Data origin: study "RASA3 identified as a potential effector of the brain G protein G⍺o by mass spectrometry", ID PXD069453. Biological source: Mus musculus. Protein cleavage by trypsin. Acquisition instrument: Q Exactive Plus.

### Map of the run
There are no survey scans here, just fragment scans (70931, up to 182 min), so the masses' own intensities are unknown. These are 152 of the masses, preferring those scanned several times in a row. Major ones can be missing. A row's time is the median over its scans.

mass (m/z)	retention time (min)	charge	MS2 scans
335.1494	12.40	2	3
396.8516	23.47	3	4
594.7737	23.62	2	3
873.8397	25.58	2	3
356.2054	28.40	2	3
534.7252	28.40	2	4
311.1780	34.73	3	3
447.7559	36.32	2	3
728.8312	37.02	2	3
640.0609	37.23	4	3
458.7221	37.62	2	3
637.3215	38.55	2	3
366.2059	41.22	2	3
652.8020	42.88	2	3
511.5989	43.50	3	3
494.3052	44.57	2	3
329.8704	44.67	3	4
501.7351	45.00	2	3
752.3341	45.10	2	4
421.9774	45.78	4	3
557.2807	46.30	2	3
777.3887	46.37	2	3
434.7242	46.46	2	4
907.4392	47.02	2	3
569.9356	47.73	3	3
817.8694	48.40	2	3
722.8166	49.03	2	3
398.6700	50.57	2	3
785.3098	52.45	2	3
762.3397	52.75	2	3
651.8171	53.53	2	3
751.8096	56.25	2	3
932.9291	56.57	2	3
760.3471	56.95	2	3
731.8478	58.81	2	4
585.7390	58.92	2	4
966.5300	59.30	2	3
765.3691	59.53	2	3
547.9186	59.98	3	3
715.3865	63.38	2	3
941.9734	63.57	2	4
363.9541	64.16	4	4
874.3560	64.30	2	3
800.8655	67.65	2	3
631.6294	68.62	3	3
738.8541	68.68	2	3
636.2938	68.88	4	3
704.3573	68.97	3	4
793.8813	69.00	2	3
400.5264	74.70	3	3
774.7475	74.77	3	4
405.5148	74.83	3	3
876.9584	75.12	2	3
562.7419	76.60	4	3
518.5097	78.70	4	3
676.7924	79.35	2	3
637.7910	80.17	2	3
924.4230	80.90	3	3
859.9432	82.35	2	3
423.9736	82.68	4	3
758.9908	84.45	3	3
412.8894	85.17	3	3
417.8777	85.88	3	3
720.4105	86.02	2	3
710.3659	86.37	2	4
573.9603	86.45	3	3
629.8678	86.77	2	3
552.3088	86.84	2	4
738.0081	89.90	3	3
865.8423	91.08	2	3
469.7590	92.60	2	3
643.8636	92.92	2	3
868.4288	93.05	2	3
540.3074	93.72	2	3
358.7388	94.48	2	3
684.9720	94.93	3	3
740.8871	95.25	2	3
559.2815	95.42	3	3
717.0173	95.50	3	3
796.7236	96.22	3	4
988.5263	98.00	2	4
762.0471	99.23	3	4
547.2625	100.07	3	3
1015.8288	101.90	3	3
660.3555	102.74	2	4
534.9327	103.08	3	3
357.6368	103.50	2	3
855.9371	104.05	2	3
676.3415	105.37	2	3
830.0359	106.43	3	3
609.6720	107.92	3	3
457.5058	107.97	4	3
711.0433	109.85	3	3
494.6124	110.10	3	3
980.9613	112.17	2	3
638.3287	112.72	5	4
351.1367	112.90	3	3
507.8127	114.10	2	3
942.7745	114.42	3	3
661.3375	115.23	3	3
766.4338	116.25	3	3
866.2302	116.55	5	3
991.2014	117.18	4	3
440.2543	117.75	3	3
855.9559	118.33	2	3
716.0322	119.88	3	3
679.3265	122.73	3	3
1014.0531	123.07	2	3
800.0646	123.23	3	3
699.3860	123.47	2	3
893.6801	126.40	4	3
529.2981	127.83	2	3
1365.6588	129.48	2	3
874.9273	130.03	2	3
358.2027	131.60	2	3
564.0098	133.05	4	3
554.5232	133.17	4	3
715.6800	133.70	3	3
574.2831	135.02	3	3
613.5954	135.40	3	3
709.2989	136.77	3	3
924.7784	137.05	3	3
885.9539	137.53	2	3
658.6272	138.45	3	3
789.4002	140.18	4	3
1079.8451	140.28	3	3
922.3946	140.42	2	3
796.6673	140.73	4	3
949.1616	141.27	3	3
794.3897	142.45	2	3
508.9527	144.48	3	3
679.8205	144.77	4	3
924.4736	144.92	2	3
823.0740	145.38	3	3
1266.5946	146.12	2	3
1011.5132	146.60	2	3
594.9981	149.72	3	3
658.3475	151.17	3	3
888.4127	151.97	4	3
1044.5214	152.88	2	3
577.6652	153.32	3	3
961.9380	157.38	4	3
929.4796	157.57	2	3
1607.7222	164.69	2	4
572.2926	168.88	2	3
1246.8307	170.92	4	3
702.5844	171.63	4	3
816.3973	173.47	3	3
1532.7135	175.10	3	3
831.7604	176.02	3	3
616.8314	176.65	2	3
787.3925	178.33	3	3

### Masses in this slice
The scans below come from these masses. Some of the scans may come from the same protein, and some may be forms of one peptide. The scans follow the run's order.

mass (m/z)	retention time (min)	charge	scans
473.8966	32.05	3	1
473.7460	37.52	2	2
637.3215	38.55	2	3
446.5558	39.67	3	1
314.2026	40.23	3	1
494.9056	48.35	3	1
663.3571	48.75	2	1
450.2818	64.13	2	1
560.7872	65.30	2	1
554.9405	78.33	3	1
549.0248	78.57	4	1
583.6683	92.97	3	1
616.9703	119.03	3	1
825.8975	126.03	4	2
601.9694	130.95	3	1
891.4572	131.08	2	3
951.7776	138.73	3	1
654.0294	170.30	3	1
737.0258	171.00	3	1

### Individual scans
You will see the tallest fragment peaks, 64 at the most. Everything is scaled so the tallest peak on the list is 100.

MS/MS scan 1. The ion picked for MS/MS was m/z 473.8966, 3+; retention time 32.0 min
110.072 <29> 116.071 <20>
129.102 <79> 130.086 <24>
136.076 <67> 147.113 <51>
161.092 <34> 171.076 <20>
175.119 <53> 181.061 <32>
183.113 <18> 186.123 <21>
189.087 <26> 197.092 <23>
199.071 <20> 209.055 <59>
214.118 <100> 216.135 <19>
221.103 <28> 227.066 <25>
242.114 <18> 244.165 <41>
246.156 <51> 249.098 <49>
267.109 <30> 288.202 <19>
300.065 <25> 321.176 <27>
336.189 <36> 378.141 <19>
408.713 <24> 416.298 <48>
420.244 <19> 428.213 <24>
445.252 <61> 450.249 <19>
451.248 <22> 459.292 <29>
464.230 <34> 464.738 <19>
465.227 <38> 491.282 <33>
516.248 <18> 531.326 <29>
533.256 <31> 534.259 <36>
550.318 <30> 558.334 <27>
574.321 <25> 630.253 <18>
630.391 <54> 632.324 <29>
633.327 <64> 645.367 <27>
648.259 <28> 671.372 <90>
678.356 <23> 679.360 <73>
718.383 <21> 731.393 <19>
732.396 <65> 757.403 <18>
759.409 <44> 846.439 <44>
Proposed peptide: QDPGSYTPDSKPK
Estimated confidence: 0.99
Identified fragments: 129.102 = y1-18 | 130.086 = y1-17 | 136.076 = imm Y | 147.113 = y1 | 227.066 = b2-17 | 244.165 = y2 | 336.189 = y6(2+) | 459.292 = y4 | 574.321 = y5 | 630.253 = b6-18 | 648.259 = b6 | 671.372 = y6

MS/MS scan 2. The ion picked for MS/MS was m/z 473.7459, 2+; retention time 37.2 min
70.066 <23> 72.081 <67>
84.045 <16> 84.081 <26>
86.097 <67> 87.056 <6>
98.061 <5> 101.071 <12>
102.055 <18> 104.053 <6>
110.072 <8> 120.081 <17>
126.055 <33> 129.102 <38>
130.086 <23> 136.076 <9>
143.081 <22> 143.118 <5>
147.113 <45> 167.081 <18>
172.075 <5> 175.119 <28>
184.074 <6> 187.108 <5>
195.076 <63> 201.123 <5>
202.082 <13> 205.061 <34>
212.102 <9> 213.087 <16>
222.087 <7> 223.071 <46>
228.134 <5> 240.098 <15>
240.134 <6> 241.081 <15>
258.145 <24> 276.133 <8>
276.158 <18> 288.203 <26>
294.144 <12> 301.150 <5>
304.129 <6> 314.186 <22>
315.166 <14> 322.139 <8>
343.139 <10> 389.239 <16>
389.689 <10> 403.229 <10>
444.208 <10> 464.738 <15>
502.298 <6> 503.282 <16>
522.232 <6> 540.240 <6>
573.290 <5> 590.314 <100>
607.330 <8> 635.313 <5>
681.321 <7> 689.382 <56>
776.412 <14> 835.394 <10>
Proposed peptide: QVESLNEK
Estimated confidence: 0.50
Competing matches: QVESNLEK [0.10]
Identified fragments (first sequence): 72.081 = imm V | 84.045 = imm E-18 | 84.081 = imm K-17 | 86.097 = imm L/I | 87.056 = imm N | 101.071 = a1 | 102.055 = imm E | 129.102 = y1-18 | 130.086 = y1-17 | 147.113 = y1 | 228.134 = b2 | 258.145 = y2-18 | 276.158 = y2 | 315.166 = internal-SLN | 444.208 = b4 | 464.738 = precursor-18(2+) | 503.282 = y4 | 573.290 = y5-17 | 590.314 = y5

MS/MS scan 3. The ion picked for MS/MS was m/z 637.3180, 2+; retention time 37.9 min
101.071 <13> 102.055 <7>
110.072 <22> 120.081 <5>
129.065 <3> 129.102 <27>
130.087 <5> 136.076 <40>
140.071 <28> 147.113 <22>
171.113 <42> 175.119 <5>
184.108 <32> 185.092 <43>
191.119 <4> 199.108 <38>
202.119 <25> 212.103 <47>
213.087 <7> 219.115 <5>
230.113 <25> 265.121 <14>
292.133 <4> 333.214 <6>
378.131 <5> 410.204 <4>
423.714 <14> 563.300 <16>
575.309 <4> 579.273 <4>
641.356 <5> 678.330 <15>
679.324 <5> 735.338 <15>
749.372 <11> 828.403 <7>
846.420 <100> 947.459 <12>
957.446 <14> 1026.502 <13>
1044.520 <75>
Proposed peptide: QTPTPADTESVK
Estimated confidence: 0.99
Identified fragments: 101.071 = a1 | 102.055 = imm E | 129.102 = y1-18 | 130.087 = y1-17 | 147.113 = y1 | 171.113 = internal-TP-28 | 199.108 = internal-TP | 202.119 = a2 | 212.103 = b2-18 | 213.087 = b2-17 | 230.113 = b2 | 333.214 = y3 | 410.204 = b4-18 | 423.714 = y8(2+) | 563.300 = y5 | 579.273 = b6-17 | 678.330 = y6 | 749.372 = y7 | 828.403 = y8-18 | 846.420 = y8 | 947.459 = y9 | 1026.502 = y10-18 | 1044.520 = y10

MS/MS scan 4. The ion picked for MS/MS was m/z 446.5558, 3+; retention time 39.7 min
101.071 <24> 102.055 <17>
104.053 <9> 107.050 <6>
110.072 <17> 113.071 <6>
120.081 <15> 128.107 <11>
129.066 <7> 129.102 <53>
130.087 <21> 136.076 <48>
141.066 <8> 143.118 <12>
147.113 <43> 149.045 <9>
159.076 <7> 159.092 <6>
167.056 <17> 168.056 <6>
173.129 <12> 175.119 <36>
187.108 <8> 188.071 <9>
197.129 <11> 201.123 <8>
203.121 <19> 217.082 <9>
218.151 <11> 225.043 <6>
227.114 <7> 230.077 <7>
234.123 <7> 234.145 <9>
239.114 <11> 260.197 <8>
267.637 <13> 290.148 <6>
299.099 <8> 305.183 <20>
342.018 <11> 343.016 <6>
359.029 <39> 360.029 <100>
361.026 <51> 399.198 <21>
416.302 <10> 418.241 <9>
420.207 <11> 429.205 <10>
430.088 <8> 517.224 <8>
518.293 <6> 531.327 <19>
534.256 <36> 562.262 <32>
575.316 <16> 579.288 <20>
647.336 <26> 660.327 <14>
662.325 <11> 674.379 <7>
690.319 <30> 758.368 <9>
Proposed peptide: unidentified

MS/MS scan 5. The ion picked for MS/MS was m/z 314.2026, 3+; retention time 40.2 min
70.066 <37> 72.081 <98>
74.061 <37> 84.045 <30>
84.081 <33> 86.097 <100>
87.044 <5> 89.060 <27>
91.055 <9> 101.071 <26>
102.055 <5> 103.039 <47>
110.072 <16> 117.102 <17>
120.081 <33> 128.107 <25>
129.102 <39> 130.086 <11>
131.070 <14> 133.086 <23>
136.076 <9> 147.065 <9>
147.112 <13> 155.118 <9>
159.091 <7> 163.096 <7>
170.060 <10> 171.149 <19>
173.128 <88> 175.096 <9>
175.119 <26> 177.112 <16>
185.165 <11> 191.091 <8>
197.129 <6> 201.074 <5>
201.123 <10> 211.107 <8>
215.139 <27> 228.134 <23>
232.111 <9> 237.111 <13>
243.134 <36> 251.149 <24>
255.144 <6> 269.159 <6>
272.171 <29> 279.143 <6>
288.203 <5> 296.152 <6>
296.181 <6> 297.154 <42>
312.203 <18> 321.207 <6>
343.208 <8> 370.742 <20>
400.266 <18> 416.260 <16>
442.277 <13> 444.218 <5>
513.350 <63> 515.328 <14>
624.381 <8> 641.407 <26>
Proposed peptide: TVVQLKPR
Estimated confidence: 0.99
Identified fragments: 70.066 = imm P | 72.081 = imm V | 74.061 = a1 | 84.045 = imm Q-17 | 84.081 = imm K-17 | 86.097 = imm L/I | 101.071 = imm Q | 173.128 = a2 | 175.119 = y1 | 201.123 = b2 | 228.134 = internal-VQ | 255.144 = y2-17 | 272.171 = y2 | 321.207 = y5(2+) | 370.742 = y6(2+) | 400.266 = y3 | 513.350 = y4 | 624.381 = y5-17 | 641.407 = y5

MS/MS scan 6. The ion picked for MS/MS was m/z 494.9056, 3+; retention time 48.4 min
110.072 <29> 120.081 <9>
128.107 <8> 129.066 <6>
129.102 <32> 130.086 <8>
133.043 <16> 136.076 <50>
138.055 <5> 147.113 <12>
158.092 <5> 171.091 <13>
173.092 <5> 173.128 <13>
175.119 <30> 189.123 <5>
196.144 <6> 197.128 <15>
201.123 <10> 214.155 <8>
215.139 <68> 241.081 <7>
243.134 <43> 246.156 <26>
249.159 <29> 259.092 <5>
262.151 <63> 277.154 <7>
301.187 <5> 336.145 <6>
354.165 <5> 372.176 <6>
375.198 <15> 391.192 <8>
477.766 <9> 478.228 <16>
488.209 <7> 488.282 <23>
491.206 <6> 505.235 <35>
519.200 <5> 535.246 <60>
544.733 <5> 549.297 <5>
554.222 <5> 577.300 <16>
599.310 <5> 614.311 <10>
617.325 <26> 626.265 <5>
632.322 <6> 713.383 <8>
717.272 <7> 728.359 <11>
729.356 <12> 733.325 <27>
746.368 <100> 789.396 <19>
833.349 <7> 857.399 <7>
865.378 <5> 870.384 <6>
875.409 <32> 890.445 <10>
Proposed peptide: KYDAVC(cam)QINSER
Estimated confidence: 0.98
Identified fragments: 133.043 = imm C(cam) | 136.076 = imm Y | 158.092 = y1-17 | 175.119 = y1 | 391.192 = y3 | 478.228 = b4 | 488.209 = y4-17 | 505.235 = y4 | 549.297 = a5 | 577.300 = b5 | 728.359 = y6-18 | 729.356 = y6-17 | 746.368 = y6 | 865.378 = b7

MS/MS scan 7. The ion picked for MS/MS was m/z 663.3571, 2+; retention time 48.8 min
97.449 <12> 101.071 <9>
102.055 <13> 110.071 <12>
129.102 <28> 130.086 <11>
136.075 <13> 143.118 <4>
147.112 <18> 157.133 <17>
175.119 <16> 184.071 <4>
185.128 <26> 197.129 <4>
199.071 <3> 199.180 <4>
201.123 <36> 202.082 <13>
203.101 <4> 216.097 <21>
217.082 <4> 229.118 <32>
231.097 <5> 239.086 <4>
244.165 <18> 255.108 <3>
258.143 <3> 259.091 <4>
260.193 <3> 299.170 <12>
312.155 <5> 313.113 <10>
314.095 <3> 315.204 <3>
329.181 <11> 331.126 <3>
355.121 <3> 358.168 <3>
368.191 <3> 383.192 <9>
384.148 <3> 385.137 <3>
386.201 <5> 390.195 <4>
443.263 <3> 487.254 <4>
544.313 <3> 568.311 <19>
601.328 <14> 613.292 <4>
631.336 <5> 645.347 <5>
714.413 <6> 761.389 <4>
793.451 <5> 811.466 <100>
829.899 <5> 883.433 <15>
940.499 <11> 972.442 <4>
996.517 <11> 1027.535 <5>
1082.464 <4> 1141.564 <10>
Proposed peptide: LANSEPIGTQAPK
Estimated confidence: 0.99
Identified fragments: 101.071 = imm Q | 102.055 = imm E | 129.102 = y1-18 | 130.086 = y1-17 | 147.112 = y1 | 157.133 = a2 | 184.071 = internal-NS-18 | 185.128 = b2 | 199.071 = internal-SE-18 | 202.082 = internal-NS | 217.082 = internal-SE | 244.165 = y2 | 299.170 = b3 | 313.113 = internal-NSE-18 | 315.204 = y3 | 331.126 = internal-NSE | 358.168 = internal-GTQA | 368.191 = b4-18 | 386.201 = b4 | 443.263 = y4 | 544.313 = y5 | 568.311 = internal-PIGTQA | 601.328 = y6 | 714.413 = y7 | 793.451 = y8-18 | 811.466 = y8 | 940.499 = y9 | 1027.535 = y10 | 1141.564 = y11

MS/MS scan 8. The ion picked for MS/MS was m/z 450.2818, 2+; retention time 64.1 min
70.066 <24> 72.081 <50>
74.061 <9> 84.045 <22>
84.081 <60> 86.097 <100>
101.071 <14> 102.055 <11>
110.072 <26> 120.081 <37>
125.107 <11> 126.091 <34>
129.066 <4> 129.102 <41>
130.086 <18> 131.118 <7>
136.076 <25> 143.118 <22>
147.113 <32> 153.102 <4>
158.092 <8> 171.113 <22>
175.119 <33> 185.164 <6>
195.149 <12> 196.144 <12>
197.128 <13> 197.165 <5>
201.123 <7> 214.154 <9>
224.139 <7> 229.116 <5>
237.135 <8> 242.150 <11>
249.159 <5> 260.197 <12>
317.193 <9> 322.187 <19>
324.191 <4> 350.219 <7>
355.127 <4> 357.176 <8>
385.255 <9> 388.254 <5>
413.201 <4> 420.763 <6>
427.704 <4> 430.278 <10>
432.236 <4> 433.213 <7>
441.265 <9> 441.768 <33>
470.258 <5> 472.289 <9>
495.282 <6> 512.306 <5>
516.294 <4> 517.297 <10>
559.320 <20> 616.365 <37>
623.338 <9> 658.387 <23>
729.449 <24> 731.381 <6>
Proposed peptide: (ac)-KLVEQLK
Estimated confidence: 0.90
Identified fragments: 72.081 = imm V | 84.045 = imm E-18 | 84.081 = imm K-17 | 86.097 = imm L/I | 101.071 = imm Q | 102.055 = imm E | 129.102 = y1-18 | 130.086 = y1-17 | 143.118 = a1 | 147.113 = y1 | 171.113 = b1 | 260.197 = y2 | 357.176 = internal-VEQ | 388.254 = y3 | 441.768 = precursor-17(2+) | 470.258 = internal-LVEQ | 495.282 = b4-17 | 512.306 = b4 | 517.297 = y4 | 616.365 = y5 | 623.338 = b5-17 | 729.449 = y6

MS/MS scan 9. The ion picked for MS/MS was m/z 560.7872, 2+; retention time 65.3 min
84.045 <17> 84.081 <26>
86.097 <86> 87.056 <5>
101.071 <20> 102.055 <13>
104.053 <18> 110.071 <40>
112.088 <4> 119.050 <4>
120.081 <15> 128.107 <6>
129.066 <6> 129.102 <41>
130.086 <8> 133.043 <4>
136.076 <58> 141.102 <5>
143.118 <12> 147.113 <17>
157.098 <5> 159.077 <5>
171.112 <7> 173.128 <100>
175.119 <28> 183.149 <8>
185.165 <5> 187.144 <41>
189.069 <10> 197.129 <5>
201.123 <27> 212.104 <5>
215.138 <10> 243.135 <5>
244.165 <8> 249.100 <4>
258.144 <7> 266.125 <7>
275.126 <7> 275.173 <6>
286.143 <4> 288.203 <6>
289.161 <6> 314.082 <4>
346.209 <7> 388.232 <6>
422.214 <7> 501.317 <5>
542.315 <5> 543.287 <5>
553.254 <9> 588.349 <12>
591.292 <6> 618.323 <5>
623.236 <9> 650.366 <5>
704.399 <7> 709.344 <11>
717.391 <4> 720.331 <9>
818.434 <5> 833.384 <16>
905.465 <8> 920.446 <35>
Proposed peptide: TVSLENMAQK
Estimated confidence: 0.99
Identified fragments: 84.045 = imm E-18 | 84.081 = imm K-17 | 86.097 = imm L/I | 87.056 = imm N | 101.071 = imm Q | 102.055 = imm E | 104.053 = imm M | 129.102 = y1-18 | 130.086 = y1-17 | 147.113 = y1 | 173.128 = a2 | 201.123 = b2 | 258.144 = y2-17 | 275.173 = y2 | 346.209 = y3 | 591.292 = y5 | 720.331 = y6 | 920.446 = y8

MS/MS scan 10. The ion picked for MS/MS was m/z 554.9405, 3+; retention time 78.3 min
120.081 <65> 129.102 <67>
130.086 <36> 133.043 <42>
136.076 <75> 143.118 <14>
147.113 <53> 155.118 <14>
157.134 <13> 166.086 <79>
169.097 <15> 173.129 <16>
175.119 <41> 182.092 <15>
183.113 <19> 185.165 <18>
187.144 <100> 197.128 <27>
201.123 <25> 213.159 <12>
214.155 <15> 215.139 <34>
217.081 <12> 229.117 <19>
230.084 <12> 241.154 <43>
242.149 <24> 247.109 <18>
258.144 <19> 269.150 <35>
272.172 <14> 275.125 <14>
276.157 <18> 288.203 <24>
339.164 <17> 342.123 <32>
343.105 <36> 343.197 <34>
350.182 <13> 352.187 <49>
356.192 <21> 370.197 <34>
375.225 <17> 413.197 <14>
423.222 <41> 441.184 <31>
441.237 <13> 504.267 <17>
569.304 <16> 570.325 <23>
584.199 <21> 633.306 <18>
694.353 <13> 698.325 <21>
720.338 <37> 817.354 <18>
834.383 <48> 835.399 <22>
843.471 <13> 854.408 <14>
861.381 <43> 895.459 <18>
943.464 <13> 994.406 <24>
Proposed peptide: TIQLNVC(cam)NSEEVEK
Estimated confidence: 0.99
Identified fragments: 129.102 = y1-18 | 130.086 = y1-17 | 133.043 = imm C(cam) | 147.113 = y1 | 187.144 = a2 | 197.128 = b2-18 | 215.139 = b2 | 258.144 = y2-18 | 276.157 = y2 | 343.197 = b3 | 356.192 = internal-QLN | 375.225 = y3 | 504.267 = y4 | 570.325 = b5 | 633.306 = y5 | 720.338 = y6 | 817.354 = y7-17 | 834.383 = y7 | 943.464 = b8 | 994.406 = y8

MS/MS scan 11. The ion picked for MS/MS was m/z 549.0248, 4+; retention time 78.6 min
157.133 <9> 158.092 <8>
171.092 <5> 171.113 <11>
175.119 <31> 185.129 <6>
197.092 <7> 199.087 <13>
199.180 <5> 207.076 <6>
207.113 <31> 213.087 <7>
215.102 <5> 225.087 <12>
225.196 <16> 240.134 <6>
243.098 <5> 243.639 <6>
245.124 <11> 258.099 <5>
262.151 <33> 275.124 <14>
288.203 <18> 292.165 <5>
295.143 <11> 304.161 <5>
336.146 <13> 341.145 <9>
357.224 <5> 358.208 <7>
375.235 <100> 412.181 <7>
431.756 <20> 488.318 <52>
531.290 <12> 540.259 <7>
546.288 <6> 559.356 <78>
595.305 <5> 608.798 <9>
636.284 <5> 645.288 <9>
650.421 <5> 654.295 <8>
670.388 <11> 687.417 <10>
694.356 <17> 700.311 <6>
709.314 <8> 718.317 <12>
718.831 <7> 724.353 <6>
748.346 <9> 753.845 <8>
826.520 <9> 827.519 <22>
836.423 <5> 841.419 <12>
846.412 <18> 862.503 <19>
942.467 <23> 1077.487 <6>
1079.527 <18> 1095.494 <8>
Proposed peptide: QEEFFNLSHC(cam)QLATLISR
Estimated confidence: 0.85
Identified fragments: 158.092 = y1-17 | 175.119 = y1 | 245.124 = y2-17 | 262.151 = y2 | 357.224 = y3-18 | 358.208 = y3-17 | 375.235 = y3 | 488.318 = y4 | 531.290 = y9(2+)

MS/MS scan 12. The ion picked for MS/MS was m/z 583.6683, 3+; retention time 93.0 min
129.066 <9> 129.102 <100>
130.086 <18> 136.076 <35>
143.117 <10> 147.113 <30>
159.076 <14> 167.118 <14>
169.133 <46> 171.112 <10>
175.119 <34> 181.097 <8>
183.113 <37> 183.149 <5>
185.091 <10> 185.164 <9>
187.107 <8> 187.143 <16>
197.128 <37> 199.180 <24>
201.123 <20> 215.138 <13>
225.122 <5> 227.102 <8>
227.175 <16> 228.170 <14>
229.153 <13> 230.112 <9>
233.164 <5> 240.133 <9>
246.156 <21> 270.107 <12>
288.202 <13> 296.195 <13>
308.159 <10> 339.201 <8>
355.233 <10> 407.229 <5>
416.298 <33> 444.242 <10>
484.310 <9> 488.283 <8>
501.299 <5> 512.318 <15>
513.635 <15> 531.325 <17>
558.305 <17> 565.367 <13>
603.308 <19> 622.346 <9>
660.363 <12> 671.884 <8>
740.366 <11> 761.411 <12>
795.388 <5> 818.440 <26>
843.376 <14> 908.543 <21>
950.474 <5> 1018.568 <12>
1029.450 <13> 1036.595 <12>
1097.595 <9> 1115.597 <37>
Proposed peptide: (pyro)-QVPVVKPSLGTEDLRK
Estimated confidence: 0.99
Identified fragments: 129.102 = y1-18 | 130.086 = y1-17 | 147.113 = y1 | 183.113 = a2 | 296.195 = internal-VPV | 308.159 = b3 | 407.229 = b4 | 416.298 = y3 | 488.283 = b5-18 | 513.635 = y14(3+) | 531.325 = y4 | 558.305 = y10(2+) | 622.346 = y11(2+) | 660.363 = y5 | 671.884 = y12(2+) | 761.411 = y6 | 818.440 = y7 | 1018.568 = y9 | 1097.595 = y10-18 | 1115.597 = y10

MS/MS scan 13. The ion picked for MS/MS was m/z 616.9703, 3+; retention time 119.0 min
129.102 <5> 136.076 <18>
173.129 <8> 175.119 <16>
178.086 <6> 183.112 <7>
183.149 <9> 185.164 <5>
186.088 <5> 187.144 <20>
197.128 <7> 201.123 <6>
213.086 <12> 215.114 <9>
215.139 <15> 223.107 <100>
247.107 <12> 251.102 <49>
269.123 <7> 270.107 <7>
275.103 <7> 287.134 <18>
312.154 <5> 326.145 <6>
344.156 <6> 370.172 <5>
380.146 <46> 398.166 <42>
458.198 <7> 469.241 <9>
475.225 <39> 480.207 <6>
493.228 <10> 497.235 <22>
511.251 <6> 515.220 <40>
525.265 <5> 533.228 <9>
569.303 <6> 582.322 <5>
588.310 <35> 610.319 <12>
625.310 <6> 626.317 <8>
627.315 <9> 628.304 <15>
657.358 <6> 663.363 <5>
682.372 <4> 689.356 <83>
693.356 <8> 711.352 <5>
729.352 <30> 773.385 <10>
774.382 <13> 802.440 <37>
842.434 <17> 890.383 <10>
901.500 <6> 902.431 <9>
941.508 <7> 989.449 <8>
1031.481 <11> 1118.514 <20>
Proposed peptide: no confident match

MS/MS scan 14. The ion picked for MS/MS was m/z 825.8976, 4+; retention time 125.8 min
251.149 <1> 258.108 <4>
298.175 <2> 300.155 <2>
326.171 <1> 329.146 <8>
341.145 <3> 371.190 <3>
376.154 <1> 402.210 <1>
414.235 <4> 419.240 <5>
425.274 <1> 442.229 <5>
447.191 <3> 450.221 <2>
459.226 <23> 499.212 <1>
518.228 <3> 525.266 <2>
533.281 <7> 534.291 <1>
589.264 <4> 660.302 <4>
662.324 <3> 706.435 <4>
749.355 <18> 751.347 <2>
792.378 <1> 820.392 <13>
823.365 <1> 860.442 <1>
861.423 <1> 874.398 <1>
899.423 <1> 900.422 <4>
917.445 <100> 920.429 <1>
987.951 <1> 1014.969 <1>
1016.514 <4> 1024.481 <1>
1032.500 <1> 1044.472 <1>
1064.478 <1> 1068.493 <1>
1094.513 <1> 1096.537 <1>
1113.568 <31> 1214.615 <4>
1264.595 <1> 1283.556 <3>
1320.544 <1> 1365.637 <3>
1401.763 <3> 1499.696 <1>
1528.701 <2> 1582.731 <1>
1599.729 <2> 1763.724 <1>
Proposed peptide: AAADLM(ox)AYC(cam)EAHAKEDPLLTPVPASENPFR
Estimated confidence: 0.98
Identified fragments: 258.108 = internal-AAD | 298.175 = internal-TPV | 300.155 = internal-ADL | 326.171 = internal-DPL | 329.146 = b4 | 341.145 = internal-ENP | 371.190 = internal-AADL | 376.154 = internal-DLM(ox) | 402.210 = y3-17 | 414.235 = a5 | 419.240 = y3 | 425.274 = internal-PLLT | 442.229 = b5 | 447.191 = internal-ADLM(ox) | 450.221 = y8-18(2+) | 459.226 = y8(2+) | 499.212 = internal-PASEN | 525.266 = b6-64 | 533.281 = y4 | 589.264 = b6 | 660.302 = b7 | 662.324 = y5 | 749.355 = y6 | 820.392 = y7 | 823.365 = b8 | 900.422 = y8-17 | 917.445 = y8 | 1016.514 = y9 | 1094.513 = b20(2+) | 1096.537 = y10-17 | 1113.568 = y10 | 1214.615 = y11 | 1320.544 = b12 | 1763.724 = b16

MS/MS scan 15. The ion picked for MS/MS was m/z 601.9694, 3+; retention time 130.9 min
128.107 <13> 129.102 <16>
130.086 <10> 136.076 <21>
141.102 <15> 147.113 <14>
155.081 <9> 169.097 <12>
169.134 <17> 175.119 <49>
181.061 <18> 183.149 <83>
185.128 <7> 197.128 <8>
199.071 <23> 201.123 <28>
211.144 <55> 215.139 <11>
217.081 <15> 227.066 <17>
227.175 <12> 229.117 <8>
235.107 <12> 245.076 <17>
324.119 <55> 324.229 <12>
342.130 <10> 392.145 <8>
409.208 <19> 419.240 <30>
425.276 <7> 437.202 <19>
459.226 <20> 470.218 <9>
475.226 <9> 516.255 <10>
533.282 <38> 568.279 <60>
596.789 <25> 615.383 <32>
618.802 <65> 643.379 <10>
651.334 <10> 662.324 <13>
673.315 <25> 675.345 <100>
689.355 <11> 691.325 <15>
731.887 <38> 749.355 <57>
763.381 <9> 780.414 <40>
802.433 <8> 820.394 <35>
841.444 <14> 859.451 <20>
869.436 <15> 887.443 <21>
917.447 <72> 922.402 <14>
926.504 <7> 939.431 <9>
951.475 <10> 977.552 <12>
Proposed peptide: not identified

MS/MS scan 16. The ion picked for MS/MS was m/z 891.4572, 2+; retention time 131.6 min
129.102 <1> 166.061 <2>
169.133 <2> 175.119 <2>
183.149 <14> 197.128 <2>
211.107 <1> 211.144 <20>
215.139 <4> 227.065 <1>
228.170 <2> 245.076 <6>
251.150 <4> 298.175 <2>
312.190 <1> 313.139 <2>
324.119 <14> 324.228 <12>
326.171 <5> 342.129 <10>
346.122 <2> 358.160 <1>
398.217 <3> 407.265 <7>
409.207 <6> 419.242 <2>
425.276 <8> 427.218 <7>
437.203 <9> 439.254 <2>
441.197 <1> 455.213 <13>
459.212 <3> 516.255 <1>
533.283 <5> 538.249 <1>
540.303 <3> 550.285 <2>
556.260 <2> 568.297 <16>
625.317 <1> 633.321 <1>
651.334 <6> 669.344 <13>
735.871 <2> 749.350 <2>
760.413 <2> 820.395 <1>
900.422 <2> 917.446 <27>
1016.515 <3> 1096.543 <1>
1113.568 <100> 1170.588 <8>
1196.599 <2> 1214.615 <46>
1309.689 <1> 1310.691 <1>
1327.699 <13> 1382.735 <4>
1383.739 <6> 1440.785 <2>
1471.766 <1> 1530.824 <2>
Compared with scan 14, the neutral mass is about 1518.66 Da lighter. The peaks in common include scan 14's y3, y4, y6, y7, y8, y9, y10 and y11.
Proposed peptide: EDPLLTPVPASENPFR
Estimated confidence: 0.99
Identified fragments: 169.133 = internal-PV-28 | 175.119 = y1 | 183.149 = internal-PL-28 | 197.128 = internal-PV | 211.144 = internal-PL | 215.139 = internal-LT | 227.065 = b2-18 | 245.076 = b2 | 298.175 = internal-TPV | 312.190 = internal-LTP | 324.119 = b3-18 | 324.228 = internal-PLL | 326.171 = internal-DPL | 342.129 = b3 | 419.242 = y3 | 425.276 = internal-PLLT | 427.218 = a4 | 437.203 = b4-18 | 439.254 = internal-DPLL | 455.213 = b4 | 516.255 = y4-17 | 533.283 = y4 | 540.303 = a5 | 550.285 = b5-18 | 568.297 = b5 | 651.334 = b6-18 | 669.344 = b6 | 749.350 = y6 | 760.413 = y14-18(2+) | 820.395 = y7 | 900.422 = y8-17 | 917.446 = y8 | 1016.515 = y9 | 1096.543 = y10-17 | 1113.568 = y10 | 1196.599 = y11-18 | 1214.615 = y11 | 1309.689 = y12-18 | 1310.691 = y12-18+i | 1327.699 = y12 | 1440.785 = y13

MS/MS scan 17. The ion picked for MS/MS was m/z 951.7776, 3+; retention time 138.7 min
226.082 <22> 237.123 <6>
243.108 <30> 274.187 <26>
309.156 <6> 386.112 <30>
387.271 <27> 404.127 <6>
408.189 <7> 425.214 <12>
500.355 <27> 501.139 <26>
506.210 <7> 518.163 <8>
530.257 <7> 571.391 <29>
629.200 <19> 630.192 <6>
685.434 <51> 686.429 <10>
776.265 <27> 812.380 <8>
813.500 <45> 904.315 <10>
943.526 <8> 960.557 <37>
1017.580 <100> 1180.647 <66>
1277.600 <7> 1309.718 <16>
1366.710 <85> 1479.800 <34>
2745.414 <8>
Proposed peptide: not identified

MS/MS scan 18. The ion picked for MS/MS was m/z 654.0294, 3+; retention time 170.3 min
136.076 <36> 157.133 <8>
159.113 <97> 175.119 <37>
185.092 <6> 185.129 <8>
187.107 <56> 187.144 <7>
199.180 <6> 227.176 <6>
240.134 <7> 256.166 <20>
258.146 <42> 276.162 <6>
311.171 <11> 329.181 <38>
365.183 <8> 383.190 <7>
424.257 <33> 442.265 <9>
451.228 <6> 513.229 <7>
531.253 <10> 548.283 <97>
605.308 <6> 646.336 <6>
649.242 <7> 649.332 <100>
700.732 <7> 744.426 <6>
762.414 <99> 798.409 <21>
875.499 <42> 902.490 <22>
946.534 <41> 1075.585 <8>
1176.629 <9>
Proposed peptide: SVAALLAGTTEAILTPFER
Estimated confidence: 0.99
Identified fragments: 157.133 = internal-AL-28 | 159.113 = a2 | 175.119 = y1 | 185.129 = internal-AL | 187.107 = b2 | 199.180 = internal-LL-28 | 227.176 = internal-LL | 240.134 = b3-18 | 256.166 = internal-AAL | 258.146 = b3 | 311.171 = b4-18 | 329.181 = b4 | 424.257 = b5-18 | 442.265 = b5 | 451.228 = y3 | 531.253 = y4-17 | 548.283 = y4 | 649.332 = y5 | 762.414 = y6 | 875.499 = y7 | 946.534 = y8 | 1075.585 = y9 | 1176.629 = y10

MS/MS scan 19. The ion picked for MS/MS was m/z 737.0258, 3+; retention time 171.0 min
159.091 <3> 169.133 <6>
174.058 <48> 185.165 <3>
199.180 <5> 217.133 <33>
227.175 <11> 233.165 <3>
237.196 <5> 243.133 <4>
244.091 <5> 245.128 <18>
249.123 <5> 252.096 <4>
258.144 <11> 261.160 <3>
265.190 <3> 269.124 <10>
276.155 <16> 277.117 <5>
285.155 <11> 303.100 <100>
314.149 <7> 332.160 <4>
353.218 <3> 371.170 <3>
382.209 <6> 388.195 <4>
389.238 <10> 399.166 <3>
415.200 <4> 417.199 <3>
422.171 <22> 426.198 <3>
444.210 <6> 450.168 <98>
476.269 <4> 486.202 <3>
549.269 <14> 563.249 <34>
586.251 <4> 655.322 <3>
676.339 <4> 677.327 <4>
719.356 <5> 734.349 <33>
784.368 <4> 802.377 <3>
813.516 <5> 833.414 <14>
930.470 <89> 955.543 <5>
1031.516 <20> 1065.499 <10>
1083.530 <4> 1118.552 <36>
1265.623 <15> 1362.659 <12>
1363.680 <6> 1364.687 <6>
Proposed peptide: (ac)-MEFLLGNPFSTPVGQC(cam)LEK
Estimated confidence: 0.99
Identified fragments: 174.058 = b1 | 199.180 = internal-LL-28 | 217.133 = internal-PF-28 | 227.175 = internal-LL | 233.165 = internal-FL-28 | 243.133 = internal-LE | 245.128 = internal-PF | 249.123 = internal-EF-28 | 258.144 = y2-18 | 261.160 = internal-FL | 269.124 = internal-GNP | 276.155 = y2 | 277.117 = internal-EF | 285.155 = internal-LGN | 303.100 = b2 | 314.149 = internal-PFS-18 | 332.160 = internal-PFS | 382.209 = internal-LGNP | 389.238 = y3 | 422.171 = a3 | 450.168 = b3 | 549.269 = y4 | 563.249 = b4 | 655.322 = internal-PVGQC(cam)L | 676.339 = b5 | 677.327 = y5 | 734.349 = y6 | 833.414 = y7 | 930.470 = y8 | 1031.516 = y9 | 1118.552 = y10 | 1265.623 = y11 | 1362.659 = y12

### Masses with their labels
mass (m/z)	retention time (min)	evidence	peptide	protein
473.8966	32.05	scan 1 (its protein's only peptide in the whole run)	QDPGSYTPDSKPK	Mlc1 (rests on one peptide)
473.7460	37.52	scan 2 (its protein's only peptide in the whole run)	QVESLNEK (uncertain)	Ccdc18, if the peptide is right (rests on one peptide)
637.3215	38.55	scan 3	QTPTPADTESVK	Dst
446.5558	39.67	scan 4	not assigned	-
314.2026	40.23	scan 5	TVVQLKPR	Dst
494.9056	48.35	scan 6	KYDAVC(cam)QINSER	Dst
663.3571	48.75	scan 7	LANSEPIGTQAPK	Dst
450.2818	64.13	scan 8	(ac)-KLVEQLK	Gng2 (or a close relative)
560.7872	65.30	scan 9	TVSLENMAQK	Dst
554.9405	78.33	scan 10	TIQLNVC(cam)NSEEVEK	Bdh1
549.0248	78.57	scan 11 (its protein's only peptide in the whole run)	QEEFFNLSHC(cam)QLATLISR	Keap1 (rests on one peptide)
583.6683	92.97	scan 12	(pyro)-QVPVVKPSLGTEDLRK	Dst
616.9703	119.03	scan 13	not assigned	-
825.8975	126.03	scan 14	AAADLM(ox)AYC(cam)EAHAKEDPLLTPVPASENPFR	Gng2
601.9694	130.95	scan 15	not assigned	-
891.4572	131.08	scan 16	EDPLLTPVPASENPFR	Gng2
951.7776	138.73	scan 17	not assigned	-
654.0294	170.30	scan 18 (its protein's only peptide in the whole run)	SVAALLAGTTEAILTPFER	Slc25a51 (rests on one peptide)
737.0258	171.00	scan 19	(ac)-MEFLLGNPFSTPVGQC(cam)LEK	Tom1l2

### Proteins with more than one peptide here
- Scans 3, 5, 6, 7, 9 and 12: 6 peptides of Dystonin (Dst, Q91ZU6). These scans cover residues 872-879, 4325-4340, 4472-4483, 4985-4994, 5455-5467 and 5739-5750 of its 7393 residues.
- Scans 8, 14 and 16: 3 peptides of Guanine nucleotide-binding protein G(I)/G(S)/G(O) subunit gamma-2 (Gng2, P63213). These scans cover residues 14-20 and 33-62 of its 71 residues. 1 of the peptides could also come from a close relative.